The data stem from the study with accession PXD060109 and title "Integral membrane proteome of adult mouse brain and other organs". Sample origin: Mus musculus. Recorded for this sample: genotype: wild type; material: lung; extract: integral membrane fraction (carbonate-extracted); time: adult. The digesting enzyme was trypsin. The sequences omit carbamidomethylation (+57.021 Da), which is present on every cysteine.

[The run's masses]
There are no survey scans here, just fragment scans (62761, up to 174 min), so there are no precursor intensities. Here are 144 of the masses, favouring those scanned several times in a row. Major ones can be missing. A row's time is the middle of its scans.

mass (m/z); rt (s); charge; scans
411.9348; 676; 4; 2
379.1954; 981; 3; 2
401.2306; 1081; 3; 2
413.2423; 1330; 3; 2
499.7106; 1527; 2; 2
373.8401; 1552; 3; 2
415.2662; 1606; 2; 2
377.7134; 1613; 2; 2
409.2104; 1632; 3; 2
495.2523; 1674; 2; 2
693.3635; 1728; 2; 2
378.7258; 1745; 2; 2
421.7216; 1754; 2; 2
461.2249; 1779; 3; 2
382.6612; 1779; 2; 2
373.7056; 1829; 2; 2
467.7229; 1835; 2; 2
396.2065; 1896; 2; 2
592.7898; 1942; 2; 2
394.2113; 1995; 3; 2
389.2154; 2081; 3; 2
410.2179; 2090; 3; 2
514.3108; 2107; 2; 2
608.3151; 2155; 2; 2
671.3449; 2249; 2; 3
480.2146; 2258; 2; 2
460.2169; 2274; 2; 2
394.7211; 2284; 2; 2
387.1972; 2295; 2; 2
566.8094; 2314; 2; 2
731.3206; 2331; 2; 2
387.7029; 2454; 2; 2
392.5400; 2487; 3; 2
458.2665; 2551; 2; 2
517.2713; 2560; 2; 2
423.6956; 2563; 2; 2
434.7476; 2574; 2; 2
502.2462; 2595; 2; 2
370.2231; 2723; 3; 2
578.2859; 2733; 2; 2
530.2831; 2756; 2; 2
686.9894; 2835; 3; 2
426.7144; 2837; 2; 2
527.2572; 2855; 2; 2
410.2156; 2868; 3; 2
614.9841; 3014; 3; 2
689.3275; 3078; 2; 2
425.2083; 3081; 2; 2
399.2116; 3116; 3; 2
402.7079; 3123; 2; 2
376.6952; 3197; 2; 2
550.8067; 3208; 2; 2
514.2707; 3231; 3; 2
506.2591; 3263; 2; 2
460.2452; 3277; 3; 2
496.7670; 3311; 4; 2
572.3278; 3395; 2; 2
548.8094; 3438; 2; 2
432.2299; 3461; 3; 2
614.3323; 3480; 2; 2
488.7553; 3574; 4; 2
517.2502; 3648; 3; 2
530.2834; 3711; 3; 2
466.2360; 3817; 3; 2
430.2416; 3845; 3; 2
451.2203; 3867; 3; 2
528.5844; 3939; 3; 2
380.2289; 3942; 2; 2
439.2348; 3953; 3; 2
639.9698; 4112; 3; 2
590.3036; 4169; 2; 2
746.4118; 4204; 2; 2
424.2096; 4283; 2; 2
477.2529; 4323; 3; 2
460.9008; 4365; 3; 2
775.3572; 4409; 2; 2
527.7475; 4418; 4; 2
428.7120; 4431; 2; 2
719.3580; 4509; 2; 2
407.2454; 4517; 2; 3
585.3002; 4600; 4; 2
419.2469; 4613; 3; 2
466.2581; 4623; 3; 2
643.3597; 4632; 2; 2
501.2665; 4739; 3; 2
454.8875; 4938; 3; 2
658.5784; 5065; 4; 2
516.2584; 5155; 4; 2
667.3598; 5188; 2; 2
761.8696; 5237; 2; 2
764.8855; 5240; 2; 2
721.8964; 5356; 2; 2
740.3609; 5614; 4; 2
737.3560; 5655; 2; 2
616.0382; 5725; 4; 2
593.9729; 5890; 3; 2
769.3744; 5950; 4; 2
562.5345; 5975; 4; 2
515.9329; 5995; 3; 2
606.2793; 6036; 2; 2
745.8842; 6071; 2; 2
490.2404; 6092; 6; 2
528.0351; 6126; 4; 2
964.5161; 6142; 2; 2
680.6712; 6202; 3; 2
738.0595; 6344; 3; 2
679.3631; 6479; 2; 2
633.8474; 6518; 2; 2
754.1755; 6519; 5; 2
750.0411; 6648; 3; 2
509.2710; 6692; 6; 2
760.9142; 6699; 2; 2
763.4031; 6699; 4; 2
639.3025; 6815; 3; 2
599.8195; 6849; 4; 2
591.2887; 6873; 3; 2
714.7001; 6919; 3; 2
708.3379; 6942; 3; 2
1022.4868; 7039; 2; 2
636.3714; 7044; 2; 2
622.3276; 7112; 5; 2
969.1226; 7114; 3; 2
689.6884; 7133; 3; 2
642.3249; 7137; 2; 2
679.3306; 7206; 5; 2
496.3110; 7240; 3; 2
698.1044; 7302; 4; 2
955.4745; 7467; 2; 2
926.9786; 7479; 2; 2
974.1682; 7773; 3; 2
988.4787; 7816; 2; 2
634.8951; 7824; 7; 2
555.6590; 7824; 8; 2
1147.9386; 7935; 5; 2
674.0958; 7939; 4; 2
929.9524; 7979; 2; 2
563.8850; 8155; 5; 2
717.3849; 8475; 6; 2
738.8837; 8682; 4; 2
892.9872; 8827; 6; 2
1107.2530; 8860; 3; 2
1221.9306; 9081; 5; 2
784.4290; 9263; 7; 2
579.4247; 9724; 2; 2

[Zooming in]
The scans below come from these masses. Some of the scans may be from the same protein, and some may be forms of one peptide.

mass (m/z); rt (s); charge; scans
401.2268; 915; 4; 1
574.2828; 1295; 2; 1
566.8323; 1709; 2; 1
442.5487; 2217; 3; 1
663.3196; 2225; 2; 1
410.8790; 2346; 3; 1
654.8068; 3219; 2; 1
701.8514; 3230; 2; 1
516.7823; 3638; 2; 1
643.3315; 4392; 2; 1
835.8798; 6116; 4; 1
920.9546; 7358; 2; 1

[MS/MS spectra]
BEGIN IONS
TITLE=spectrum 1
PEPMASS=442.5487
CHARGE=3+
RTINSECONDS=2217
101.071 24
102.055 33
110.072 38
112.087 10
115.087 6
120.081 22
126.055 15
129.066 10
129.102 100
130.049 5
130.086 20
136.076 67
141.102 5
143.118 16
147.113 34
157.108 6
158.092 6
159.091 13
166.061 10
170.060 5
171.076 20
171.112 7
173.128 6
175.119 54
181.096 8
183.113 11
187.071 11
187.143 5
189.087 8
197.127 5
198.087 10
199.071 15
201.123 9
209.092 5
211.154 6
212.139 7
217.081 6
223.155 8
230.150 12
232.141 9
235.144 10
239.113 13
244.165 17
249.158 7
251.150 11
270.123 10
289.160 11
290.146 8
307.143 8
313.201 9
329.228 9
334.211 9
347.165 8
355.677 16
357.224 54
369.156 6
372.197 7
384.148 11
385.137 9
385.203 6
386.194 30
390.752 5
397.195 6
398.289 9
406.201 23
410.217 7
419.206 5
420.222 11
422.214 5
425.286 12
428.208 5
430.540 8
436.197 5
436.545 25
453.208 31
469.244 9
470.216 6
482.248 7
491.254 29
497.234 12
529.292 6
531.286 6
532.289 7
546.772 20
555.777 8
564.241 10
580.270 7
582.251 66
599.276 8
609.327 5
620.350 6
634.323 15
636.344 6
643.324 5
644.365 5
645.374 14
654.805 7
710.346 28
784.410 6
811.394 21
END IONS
ID: QSEGLTKEYDR, 99%
Ion assignments: 175.119 -> y_1 +R | 290.146 -> y_2 +D | 453.208 -> y_3 +Y | 582.251 -> y_4 +E | 710.346 -> y_5 +K | 355.677 -> y_5++ | 811.394 -> y_6 +T | 406.201 -> y_6++ | 491.254 -> y_8++ +GL | 555.777 -> y_9++ +E | 157.108 -> y_1-H2O | 158.092 -> y_1-NH3 | 564.241 -> y_4-H2O | 347.165 -> y_5-NH3++ | 397.195 -> y_6-H2O++ | 482.248 -> y_8-H2O++ | 546.772 -> y_9-H2O++ | 198.087 -> b_2-H2O | 199.071 -> b_2-NH3 | 384.148 -> b_4-H2O | 385.137 -> b_4-NH3 | 497.234 -> b_5-H2O | 101.071 -> a_1 | 436.545 -> parent-H2O+++ | 102.055 -> immonium E | 112.087 -> immonium R-NH3 | 136.076 -> immonium Y

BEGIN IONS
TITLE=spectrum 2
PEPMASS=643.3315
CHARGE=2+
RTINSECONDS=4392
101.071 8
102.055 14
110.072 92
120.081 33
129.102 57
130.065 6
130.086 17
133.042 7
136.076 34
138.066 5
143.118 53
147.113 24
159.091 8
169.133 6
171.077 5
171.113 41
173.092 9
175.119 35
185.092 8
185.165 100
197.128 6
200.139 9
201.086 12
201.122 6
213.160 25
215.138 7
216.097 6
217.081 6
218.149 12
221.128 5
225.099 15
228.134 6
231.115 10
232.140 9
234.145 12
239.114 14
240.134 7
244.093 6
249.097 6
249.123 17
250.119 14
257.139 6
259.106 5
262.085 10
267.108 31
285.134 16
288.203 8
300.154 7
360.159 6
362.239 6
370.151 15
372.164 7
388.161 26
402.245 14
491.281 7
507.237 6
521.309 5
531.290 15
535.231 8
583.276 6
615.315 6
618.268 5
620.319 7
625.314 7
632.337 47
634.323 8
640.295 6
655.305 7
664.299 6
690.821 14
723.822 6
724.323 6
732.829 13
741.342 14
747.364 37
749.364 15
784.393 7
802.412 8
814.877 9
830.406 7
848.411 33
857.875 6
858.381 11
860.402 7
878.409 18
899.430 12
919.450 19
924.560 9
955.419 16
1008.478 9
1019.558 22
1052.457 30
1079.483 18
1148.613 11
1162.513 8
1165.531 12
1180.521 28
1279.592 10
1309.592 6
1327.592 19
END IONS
ID: HESLTSWNLAK, 99%
Ion assignments: 147.113 -> y_1 +K | 218.149 -> y_2 +A | 1019.558 -> y_9 | 267.108 -> b_2 +HE | 655.305 -> b_6 | 955.419 -> b_8 +WN | 129.102 -> y_1-H2O | 130.086 -> y_1-NH3 | 200.139 -> y_2-H2O | 201.122 -> y_2-NH3 | 802.412 -> y_7-NH3 | 249.097 -> b_2-H2O | 239.114 -> a_2 | 634.323 -> parent-H2O++ | 102.055 -> immonium E | 110.072 -> immonium H | 159.091 -> immonium W
Probable co-eluting peptide: VIYSHFTCATDTENIR (3+), giving 175.119 -> y_1 | 213.160 -> b_2 | 288.203 -> y_2 | 402.245 -> y_3 | 531.290 -> y_4 | 632.337 -> y_5 | 747.364 -> y_6 | 848.411 -> y_7 | 919.450 -> y_8 | 1079.483 -> y_9 | 1180.521 -> y_10 | 1327.592 -> y_11

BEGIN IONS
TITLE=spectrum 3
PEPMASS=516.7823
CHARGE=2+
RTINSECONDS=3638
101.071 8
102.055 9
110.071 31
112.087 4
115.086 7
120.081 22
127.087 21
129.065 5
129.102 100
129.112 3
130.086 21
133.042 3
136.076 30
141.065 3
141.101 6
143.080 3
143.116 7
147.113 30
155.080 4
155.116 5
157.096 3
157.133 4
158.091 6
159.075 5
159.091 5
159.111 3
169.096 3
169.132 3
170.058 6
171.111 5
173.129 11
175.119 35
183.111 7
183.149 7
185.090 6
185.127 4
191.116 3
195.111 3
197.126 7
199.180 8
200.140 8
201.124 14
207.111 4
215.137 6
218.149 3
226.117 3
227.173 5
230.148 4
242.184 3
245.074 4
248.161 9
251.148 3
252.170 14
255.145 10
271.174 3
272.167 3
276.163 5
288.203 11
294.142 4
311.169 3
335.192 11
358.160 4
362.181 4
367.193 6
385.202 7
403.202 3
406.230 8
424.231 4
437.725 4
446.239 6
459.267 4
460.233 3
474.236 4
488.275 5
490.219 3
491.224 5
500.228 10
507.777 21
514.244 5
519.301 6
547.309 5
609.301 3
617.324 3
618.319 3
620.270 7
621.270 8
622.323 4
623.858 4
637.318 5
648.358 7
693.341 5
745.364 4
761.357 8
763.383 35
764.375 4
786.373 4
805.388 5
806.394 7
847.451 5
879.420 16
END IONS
ID: [Formyl]-LKDELASTK, 90%
Ion assignments: 147.113 -> y_1 +K | 248.161 -> y_2 +T | 335.192 -> y_3 +S | 406.230 -> y_4 +A | 648.358 -> y_6 +EL | 763.383 -> y_7 +D | 446.239 -> y_8++ +K | 385.202 -> b_3 +[Formyl]-LKD | 514.244 -> b_4 +E | 129.102 -> y_1-H2O | 130.086 -> y_1-NH3 | 230.148 -> y_2-H2O | 745.364 -> y_7-H2O | 437.725 -> y_8-NH3++ | 252.170 -> b_2-H2O | 367.193 -> b_3-H2O | 242.184 -> a_2 | 507.777 -> parent-H2O++ | 358.160 -> int(DEL) | 102.055 -> immonium E

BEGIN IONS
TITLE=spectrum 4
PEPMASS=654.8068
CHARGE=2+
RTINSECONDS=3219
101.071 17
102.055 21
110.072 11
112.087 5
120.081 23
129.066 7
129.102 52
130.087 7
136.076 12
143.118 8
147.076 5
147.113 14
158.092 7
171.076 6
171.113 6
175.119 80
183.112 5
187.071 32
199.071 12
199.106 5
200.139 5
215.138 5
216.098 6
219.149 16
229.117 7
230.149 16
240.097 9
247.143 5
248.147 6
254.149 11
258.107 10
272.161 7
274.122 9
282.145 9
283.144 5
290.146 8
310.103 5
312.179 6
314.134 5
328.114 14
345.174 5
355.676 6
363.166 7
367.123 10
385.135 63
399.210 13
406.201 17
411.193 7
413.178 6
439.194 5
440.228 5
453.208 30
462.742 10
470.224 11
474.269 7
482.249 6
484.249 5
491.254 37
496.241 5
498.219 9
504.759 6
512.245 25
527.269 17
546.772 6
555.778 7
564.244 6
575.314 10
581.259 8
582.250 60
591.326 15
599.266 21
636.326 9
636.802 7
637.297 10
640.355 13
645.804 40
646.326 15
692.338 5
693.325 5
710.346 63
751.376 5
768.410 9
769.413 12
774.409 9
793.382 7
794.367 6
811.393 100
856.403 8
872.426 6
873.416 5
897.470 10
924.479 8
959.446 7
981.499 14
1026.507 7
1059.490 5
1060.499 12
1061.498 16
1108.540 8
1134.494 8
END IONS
Compared with scan 1, the neutral mass is about 17.03 Da lighter. Shared peaks include scan 1's y_3, y_4, y_5, y_5++, y_6, y_6++, y_8++ and y_9++.
ID: [Gln->pyro-Glu]-QSEGLTKEYDR, 99%
Ion assignments: 175.119 -> y_1 +R | 290.146 -> y_2 +D | 453.208 -> y_3 +Y | 582.250 -> y_4 +E | 710.346 -> y_5 +K | 355.676 -> y_5++ | 811.393 -> y_6 +T | 406.201 -> y_6++ | 924.479 -> y_7 +L | 462.742 -> y_7++ | 981.499 -> y_8 +G | 491.254 -> y_8++ | 555.778 -> y_9++ +E | 199.071 -> b_2 +[Gln->pyro-Glu]-QS | 328.114 -> b_3 +E | 385.135 -> b_4 +G | 498.219 -> b_5 +L | 599.266 -> b_6 +T | 856.403 -> b_8 +KE | 1134.494 -> b_10 +YD | 158.092 -> y_1-NH3 | 564.244 -> y_4-H2O | 692.338 -> y_5-H2O | 693.325 -> y_5-NH3 | 793.382 -> y_6-H2O | 794.367 -> y_6-NH3 | 482.249 -> y_8-H2O++ | 546.772 -> y_9-H2O++ | 310.103 -> b_3-H2O | 367.123 -> b_4-H2O | 581.259 -> b_6-H2O | 171.076 -> a_2 | 470.224 -> a_5 | 645.804 -> parent-H2O++ | 143.118 -> int(GL-CO) | 171.113 -> int(GL) | 187.071 -> int(EG) | 215.138 -> int(LT) | 230.149 -> int(TK) | 254.149 -> int(GLT-H2O) | 272.161 -> int(GLT) | 101.071 -> immonium Q | 102.055 -> immonium E | 112.087 -> immonium R-NH3 | 136.076 -> immonium Y

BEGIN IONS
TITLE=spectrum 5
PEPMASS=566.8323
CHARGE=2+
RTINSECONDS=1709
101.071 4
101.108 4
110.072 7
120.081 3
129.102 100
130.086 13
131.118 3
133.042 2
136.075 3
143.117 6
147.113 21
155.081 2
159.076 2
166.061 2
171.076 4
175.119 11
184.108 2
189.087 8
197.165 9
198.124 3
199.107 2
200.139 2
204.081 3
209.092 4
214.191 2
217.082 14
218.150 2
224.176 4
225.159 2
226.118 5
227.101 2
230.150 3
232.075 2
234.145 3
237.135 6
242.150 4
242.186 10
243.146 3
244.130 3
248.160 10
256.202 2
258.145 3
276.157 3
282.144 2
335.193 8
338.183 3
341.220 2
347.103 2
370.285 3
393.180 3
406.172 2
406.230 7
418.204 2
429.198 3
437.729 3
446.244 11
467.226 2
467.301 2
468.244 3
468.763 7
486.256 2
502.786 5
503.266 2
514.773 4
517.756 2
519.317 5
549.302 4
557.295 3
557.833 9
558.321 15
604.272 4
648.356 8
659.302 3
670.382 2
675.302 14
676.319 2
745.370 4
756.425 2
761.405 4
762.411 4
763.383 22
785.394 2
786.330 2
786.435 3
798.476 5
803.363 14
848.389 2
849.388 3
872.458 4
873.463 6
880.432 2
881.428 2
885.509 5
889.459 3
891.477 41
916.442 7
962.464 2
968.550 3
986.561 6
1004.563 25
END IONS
Against scan 3, this peptide measures about 100.10 Da heavier. The peaks in common include that scan's y_1, y_2, y_3, y_4, y_6, y_7 and y_8++.
ID: KLKDELASTK, 99%
Ion assignments: 147.113 -> y_1 +K | 248.160 -> y_2 +T | 335.193 -> y_3 +S | 406.230 -> y_4 +A | 519.317 -> y_5 +L | 648.356 -> y_6 +E | 763.383 -> y_7 +D | 891.477 -> y_8 +K | 446.244 -> y_8++ | 1004.563 -> y_9 +L | 502.786 -> y_9++ | 242.186 -> b_2 +KL | 370.285 -> b_3 +K | 798.476 -> b_7 | 885.509 -> b_8 +S | 986.561 -> b_9 +T | 129.102 -> y_1-H2O | 130.086 -> y_1-NH3 | 230.150 -> y_2-H2O | 745.370 -> y_7-H2O | 873.463 -> y_8-H2O | 437.729 -> y_8-NH3++ | 224.176 -> b_2-H2O | 225.159 -> b_2-NH3 | 467.301 -> b_4-H2O | 968.550 -> b_9-H2O | 101.108 -> a_1 | 214.191 -> a_2 | 557.833 -> parent-H2O++ | 558.321 -> parent-NH3++ | 159.076 -> int(AS) | 171.076 -> int(ST-H2O) | 189.087 -> int(ST) | 244.130 -> int(KD) | 429.198 -> int(DELA) | 486.256 -> int(LKDE)

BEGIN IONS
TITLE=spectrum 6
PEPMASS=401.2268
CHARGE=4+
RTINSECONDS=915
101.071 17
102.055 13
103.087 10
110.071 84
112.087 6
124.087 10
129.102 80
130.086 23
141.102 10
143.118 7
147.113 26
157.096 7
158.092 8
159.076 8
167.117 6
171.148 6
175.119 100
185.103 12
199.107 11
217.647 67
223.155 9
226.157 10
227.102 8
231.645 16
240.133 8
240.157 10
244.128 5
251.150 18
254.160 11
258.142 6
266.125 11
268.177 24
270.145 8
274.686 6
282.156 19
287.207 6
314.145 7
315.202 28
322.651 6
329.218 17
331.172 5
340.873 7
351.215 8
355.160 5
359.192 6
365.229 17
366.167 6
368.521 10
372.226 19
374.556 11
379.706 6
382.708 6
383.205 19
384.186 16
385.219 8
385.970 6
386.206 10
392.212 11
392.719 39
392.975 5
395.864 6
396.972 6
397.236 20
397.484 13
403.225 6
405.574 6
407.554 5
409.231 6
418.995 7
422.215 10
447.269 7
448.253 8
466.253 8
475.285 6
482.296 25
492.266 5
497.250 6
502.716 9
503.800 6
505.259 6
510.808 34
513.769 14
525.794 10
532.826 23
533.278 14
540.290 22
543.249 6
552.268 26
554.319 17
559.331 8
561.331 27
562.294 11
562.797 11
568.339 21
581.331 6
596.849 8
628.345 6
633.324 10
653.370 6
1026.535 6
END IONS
ID: KRPPPSGTQIHQQK, 99%
Ion assignments: 147.113 -> y_1 +K | 403.225 -> y_3 +QQ | 540.290 -> y_4 +H | 653.370 -> y_5 +I | 1026.535 -> y_9 | 513.769 -> y_9++ | 562.294 -> y_10++ +P | 407.554 -> y_11+++ +P | 240.157 -> b_4++ | 129.102 -> y_1-H2O | 130.086 -> y_1-NH3 | 258.142 -> y_2-NH3 | 385.219 -> y_3-H2O | 386.206 -> y_3-NH3 | 382.708 -> y_6-NH3++ | 505.259 -> y_9-NH3++ | 268.177 -> b_2-NH3 | 365.229 -> b_3-NH3 | 231.645 -> b_4-NH3++ | 559.331 -> b_5-NH3 | 466.253 -> b_9-H2O++ | 396.972 -> parent-NH3++++ | 351.215 -> int(RPP) | 101.071 -> immonium Q | 110.071 -> immonium H | 112.087 -> immonium R-NH3 | 562.797 -> y_10++ isotope

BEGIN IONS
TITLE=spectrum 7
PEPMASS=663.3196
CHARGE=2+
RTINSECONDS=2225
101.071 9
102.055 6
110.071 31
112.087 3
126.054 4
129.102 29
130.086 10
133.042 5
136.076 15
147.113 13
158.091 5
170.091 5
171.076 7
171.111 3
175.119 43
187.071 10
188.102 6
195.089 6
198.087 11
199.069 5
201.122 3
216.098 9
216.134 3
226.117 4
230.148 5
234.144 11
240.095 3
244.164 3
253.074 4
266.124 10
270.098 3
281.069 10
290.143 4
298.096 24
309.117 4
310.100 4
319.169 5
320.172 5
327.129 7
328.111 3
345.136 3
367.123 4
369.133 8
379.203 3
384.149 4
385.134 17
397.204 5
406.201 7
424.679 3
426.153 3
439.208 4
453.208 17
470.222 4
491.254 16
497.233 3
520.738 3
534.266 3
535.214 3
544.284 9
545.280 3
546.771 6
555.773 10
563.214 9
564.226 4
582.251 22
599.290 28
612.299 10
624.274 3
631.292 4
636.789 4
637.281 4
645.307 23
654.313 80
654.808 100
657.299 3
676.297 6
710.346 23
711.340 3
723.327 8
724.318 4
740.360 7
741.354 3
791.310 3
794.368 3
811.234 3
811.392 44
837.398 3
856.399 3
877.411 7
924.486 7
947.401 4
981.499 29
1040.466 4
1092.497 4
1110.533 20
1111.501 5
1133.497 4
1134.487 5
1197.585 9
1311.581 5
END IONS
The same neutral mass as scan 1, at another charge and at about the same time. Shared peaks include that scan's y_2, y_3, y_4, y_5, y_6, y_6++, y_8++ and y_9++.
ID: QSEGLTKEYDR, 99%
Ion assignments: 175.119 -> y_1 +R | 290.143 -> y_2 +D | 453.208 -> y_3 +Y | 582.251 -> y_4 +E | 710.346 -> y_5 +K | 811.392 -> y_6 +T | 406.201 -> y_6++ | 924.486 -> y_7 +L | 981.499 -> y_8 +G | 491.254 -> y_8++ | 1110.533 -> y_9 +E | 555.773 -> y_9++ | 1197.585 -> y_10 +S | 599.290 -> y_10++ | 216.098 -> b_2 +QS | 345.136 -> b_3 +E | 158.091 -> y_1-NH3 | 794.368 -> y_6-NH3 | 546.771 -> y_9-H2O++ | 198.087 -> b_2-H2O | 199.069 -> b_2-NH3 | 327.129 -> b_3-H2O | 328.111 -> b_3-NH3 | 384.149 -> b_4-H2O | 385.134 -> b_4-NH3 | 497.233 -> b_5-H2O | 856.399 -> b_8-NH3 | 1133.497 -> b_10-H2O | 1134.487 -> b_10-NH3 | 101.071 -> a_1 | 188.102 -> a_2 | 654.313 -> parent-H2O++ | 654.808 -> parent-NH3++ | 171.111 -> int(GL) | 187.071 -> int(EG) | 230.148 -> int(TK) | 102.055 -> immonium E | 112.087 -> immonium R-NH3 | 136.076 -> immonium Y

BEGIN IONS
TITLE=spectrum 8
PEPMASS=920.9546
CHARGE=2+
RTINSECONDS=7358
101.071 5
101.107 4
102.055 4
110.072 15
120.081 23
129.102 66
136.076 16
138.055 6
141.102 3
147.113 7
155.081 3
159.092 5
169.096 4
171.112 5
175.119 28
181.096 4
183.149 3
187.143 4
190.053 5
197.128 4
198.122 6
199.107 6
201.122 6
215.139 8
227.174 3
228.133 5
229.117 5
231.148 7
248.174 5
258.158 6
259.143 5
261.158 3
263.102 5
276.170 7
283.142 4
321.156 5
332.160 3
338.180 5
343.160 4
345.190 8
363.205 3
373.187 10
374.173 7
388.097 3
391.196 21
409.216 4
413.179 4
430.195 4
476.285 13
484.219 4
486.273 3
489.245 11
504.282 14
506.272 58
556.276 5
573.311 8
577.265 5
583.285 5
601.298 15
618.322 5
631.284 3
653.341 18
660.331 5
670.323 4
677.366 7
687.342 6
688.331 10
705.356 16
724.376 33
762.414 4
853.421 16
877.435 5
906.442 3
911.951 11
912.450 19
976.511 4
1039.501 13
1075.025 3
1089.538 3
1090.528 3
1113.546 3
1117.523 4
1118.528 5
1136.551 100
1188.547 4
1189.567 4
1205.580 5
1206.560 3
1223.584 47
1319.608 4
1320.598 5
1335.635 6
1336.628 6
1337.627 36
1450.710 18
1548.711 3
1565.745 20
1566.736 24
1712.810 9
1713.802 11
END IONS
ID: KFDLNSPWEAFPAYR, 99%
Ion assignments: 175.119 -> y_1 +R | 338.180 -> y_2 +Y | 409.216 -> y_3 +A | 506.272 -> y_4 +P | 653.341 -> y_5 +F | 724.376 -> y_6 +A | 853.421 -> y_7 +E | 1039.501 -> y_8 +W | 1136.551 -> y_9 +P | 1223.584 -> y_10 +S | 1337.627 -> y_11 +N | 1450.710 -> y_12 +L | 1565.745 -> y_13 +D | 1712.810 -> y_14 +F | 276.170 -> b_2 +KF | 391.196 -> b_3 +D | 504.282 -> b_4 +L | 618.322 -> b_5 +N | 705.356 -> b_6 +S | 1117.523 -> b_9 +PWE | 1335.635 -> b_11 +AF | 321.156 -> y_2-NH3 | 489.245 -> y_4-NH3 | 1205.580 -> y_10-H2O | 1206.560 -> y_10-NH3 | 1319.608 -> y_11-H2O | 1320.598 -> y_11-NH3 | 1548.711 -> y_13-NH3 | 258.158 -> b_2-H2O | 259.143 -> b_2-NH3 | 373.187 -> b_3-H2O | 374.173 -> b_3-NH3 | 486.273 -> b_4-H2O | 601.298 -> b_5-NH3 | 687.342 -> b_6-H2O | 688.331 -> b_6-NH3 | 101.107 -> a_1 | 248.174 -> a_2 | 363.205 -> a_3 | 476.285 -> a_4 | 677.366 -> a_6 | 1089.538 -> a_9 | 911.951 -> parent-H2O++ | 141.102 -> int(PA-CO) | 169.096 -> int(PA) | 201.122 -> int(DL-CO) | 228.133 -> int(LN) | 229.117 -> int(DL) | 263.102 -> int(FD) | 332.160 -> int(PAY) | 343.160 -> int(DLN) | 413.179 -> int(PWE) | 430.195 -> int(DLNS) | 484.219 -> int(PWEA) | 631.284 -> int(PWEAF) | 102.055 -> immonium E | 120.081 -> immonium F | 136.076 -> immonium Y | 159.092 -> immonium W | 912.450 -> parent-H2O++ isotope | 1118.528 -> b_9 isotope | 1336.628 -> b_11 isotope | 1566.736 -> y_13 isotope | 1713.802 -> y_14 isotope

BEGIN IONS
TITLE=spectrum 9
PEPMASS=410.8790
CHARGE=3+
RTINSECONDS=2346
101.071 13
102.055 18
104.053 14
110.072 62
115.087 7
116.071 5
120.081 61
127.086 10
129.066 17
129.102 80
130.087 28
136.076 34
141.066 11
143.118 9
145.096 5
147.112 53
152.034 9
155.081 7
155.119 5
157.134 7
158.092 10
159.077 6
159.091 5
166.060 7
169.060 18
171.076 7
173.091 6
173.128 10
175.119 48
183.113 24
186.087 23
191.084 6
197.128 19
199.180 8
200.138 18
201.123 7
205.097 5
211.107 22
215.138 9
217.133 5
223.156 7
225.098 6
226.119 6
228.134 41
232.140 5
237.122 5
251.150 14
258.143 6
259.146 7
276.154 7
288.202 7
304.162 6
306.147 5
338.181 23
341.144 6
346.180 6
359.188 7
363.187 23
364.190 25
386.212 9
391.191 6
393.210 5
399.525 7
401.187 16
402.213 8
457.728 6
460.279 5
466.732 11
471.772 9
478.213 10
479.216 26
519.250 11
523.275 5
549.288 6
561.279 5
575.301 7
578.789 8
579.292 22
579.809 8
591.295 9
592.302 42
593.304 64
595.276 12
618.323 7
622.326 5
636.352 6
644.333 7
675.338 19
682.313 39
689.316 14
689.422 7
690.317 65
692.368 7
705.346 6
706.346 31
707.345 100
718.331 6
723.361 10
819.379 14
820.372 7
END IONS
ID: GQILHSQEYR, 99%
Ion assignments: 175.119 -> y_1 +R | 338.181 -> y_2 +Y | 595.276 -> y_4 +QE | 682.313 -> y_5 +S | 819.379 -> y_6 +H | 466.732 -> y_7++ +L | 523.275 -> y_8++ +I | 186.087 -> b_2 +GQ | 636.352 -> b_6 | 401.187 -> y_6-H2O++ | 457.728 -> y_7-H2O++ | 578.789 -> y_9-NH3++ | 169.060 -> b_2-NH3 | 158.092 -> a_2 | 101.071 -> immonium Q | 102.055 -> immonium E | 110.072 -> immonium H | 136.076 -> immonium Y
Probable co-eluting peptide: FGVQSER (2+), giving 205.097 -> b_2 | 304.162 -> y_2 | 391.191 -> y_3 | 519.250 -> y_4 | 618.323 -> y_5 | 675.338 -> y_6

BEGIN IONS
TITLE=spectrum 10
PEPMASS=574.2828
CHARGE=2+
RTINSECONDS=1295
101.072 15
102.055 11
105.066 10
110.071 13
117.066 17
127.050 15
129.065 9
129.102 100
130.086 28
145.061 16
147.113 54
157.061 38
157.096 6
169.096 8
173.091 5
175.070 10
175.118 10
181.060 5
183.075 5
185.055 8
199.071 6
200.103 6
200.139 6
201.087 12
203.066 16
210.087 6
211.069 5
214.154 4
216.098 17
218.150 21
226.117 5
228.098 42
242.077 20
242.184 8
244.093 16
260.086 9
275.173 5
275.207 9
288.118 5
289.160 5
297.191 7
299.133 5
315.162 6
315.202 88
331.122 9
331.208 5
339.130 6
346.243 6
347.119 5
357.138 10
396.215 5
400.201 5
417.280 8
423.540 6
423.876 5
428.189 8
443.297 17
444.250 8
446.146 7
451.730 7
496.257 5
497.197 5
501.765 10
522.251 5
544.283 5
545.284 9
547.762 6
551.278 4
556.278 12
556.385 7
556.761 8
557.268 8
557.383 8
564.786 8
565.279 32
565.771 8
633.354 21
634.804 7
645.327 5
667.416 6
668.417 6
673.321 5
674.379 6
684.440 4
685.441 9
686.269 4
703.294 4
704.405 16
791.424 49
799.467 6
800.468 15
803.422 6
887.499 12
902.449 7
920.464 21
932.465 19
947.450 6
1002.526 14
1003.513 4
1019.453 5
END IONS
ID: [Formyl]-QAESASEAAKK, 85% / another sequence or form, 15%
Ion assignments: 147.113 -> y_1 +K | 275.207 -> y_2 +K | 346.243 -> y_3 +A | 417.280 -> y_4 +A | 633.354 -> y_6 +SE | 791.424 -> y_8 +SA | 396.215 -> y_8++ | 920.464 -> y_9 +E | 496.257 -> y_10++ +A | 157.061 -> b_1 +[Formyl]-Q | 228.098 -> b_2 +A | 357.138 -> b_3 +E | 129.102 -> y_1-H2O | 130.086 -> y_1-NH3 | 902.449 -> y_9-H2O | 451.730 -> y_9-H2O++ | 210.087 -> b_2-H2O | 211.069 -> b_2-NH3 | 339.130 -> b_3-H2O | 497.197 -> b_5-H2O | 129.065 -> a_1 | 200.103 -> a_2 | 565.279 -> parent-H2O++ | 565.771 -> parent-NH3++ | 288.118 -> int(AES) | 101.072 -> immonium Q | 102.055 -> immonium E

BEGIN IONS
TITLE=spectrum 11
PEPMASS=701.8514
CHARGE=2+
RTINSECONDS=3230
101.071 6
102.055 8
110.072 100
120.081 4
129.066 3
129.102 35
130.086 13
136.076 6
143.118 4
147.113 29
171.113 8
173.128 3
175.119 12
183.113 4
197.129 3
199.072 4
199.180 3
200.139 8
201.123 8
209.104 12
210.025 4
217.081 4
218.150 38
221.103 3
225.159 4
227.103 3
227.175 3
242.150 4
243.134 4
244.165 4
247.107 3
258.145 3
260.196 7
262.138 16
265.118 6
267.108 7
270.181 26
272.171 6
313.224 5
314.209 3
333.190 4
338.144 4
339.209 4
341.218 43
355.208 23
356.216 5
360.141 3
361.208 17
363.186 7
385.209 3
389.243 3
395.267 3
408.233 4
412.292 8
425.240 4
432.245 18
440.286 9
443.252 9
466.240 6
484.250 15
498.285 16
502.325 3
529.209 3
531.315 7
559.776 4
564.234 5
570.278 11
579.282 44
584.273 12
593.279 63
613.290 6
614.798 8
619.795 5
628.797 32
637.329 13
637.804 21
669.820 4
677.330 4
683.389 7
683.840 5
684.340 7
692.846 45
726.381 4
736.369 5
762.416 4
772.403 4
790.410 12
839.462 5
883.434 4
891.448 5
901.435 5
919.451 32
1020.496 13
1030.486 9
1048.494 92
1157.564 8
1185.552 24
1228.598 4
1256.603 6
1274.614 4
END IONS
ID: EYDRLLEEHAK, 99%
Ion assignments: 147.113 -> y_1 +K | 218.150 -> y_2 +A | 355.208 -> y_3 +H | 484.250 -> y_4 +E | 613.290 -> y_5 +E | 726.381 -> y_6 +L | 839.462 -> y_7 +L | 498.285 -> y_8++ +R | 637.329 -> y_10++ +YD | 564.234 -> b_4 | 677.330 -> b_5 +L | 790.410 -> b_6 +L | 919.451 -> b_7 +E | 1048.494 -> b_8 +E | 1185.552 -> b_9 +H | 593.279 -> b_9++ | 628.797 -> b_10++ +A | 129.102 -> y_1-H2O | 130.086 -> y_1-NH3 | 200.139 -> y_2-H2O | 201.123 -> y_2-NH3 | 466.240 -> y_4-H2O | 772.403 -> b_6-H2O | 901.435 -> b_7-H2O | 1030.486 -> b_8-H2O | 584.273 -> b_9-H2O++ | 619.795 -> b_10-H2O++ | 102.055 -> a_1 | 265.118 -> a_2 | 762.416 -> a_6 | 1020.496 -> a_8 | 1157.564 -> a_9 | 692.846 -> parent-H2O++ | 199.180 -> int(LL-CO) | 209.104 -> int(HA) | 227.175 -> int(LL) | 243.134 -> int(LE) | 267.108 -> int(EH) | 338.144 -> int(EHA) | 356.216 -> int(LLE) | 110.072 -> immonium H | 136.076 -> immonium Y

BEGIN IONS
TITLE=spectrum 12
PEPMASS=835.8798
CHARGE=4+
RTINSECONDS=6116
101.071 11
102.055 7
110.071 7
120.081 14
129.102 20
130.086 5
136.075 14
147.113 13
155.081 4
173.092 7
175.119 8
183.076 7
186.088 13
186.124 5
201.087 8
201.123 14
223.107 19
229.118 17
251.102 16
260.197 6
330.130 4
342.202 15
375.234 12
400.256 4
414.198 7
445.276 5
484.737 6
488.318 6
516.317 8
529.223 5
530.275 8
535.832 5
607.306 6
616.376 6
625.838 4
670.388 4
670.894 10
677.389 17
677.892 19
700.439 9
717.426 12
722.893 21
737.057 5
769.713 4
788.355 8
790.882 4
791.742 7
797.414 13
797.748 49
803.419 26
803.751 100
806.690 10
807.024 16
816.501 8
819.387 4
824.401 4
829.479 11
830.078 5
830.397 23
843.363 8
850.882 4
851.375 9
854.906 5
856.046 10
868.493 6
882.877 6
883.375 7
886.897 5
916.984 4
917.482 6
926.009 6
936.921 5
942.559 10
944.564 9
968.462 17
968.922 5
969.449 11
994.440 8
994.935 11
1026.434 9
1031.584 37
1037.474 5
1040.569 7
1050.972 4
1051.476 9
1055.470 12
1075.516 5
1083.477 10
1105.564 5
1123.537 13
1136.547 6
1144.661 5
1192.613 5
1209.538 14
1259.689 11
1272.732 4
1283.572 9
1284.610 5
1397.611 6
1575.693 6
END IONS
ID: none found

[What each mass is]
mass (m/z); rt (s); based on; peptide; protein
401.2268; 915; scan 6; KRPPPSGTQIHQQK; Cd2
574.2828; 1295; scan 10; [Formyl]-QAESASEAAKK; Bcap31
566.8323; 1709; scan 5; KLKDELASTK; Bcap31
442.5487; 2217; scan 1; QSEGLTKEYDR; Bcap31
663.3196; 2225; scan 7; QSEGLTKEYDR; Bcap31
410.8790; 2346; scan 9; GQILHSQEYR; Fmo4
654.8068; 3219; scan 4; [Gln->pyro-Glu]-QSEGLTKEYDR; Bcap31
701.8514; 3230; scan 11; EYDRLLEEHAK; Bcap31
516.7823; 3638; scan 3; [Formyl]-LKDELASTK; Bcap31
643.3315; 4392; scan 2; HESLTSWNLAK; Fam162b
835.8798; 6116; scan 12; unlabelled; -
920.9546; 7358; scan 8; KFDLNSPWEAFPAYR; Ndufs3

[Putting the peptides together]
- Scans 1, 3, 4, 5, 7, 10 and 11: 5 peptides of B-cell receptor-associated protein 31 (Bcap31, Q61335). These scans cover residues 139-149, 189-198 and 214-231 of its 245 residues.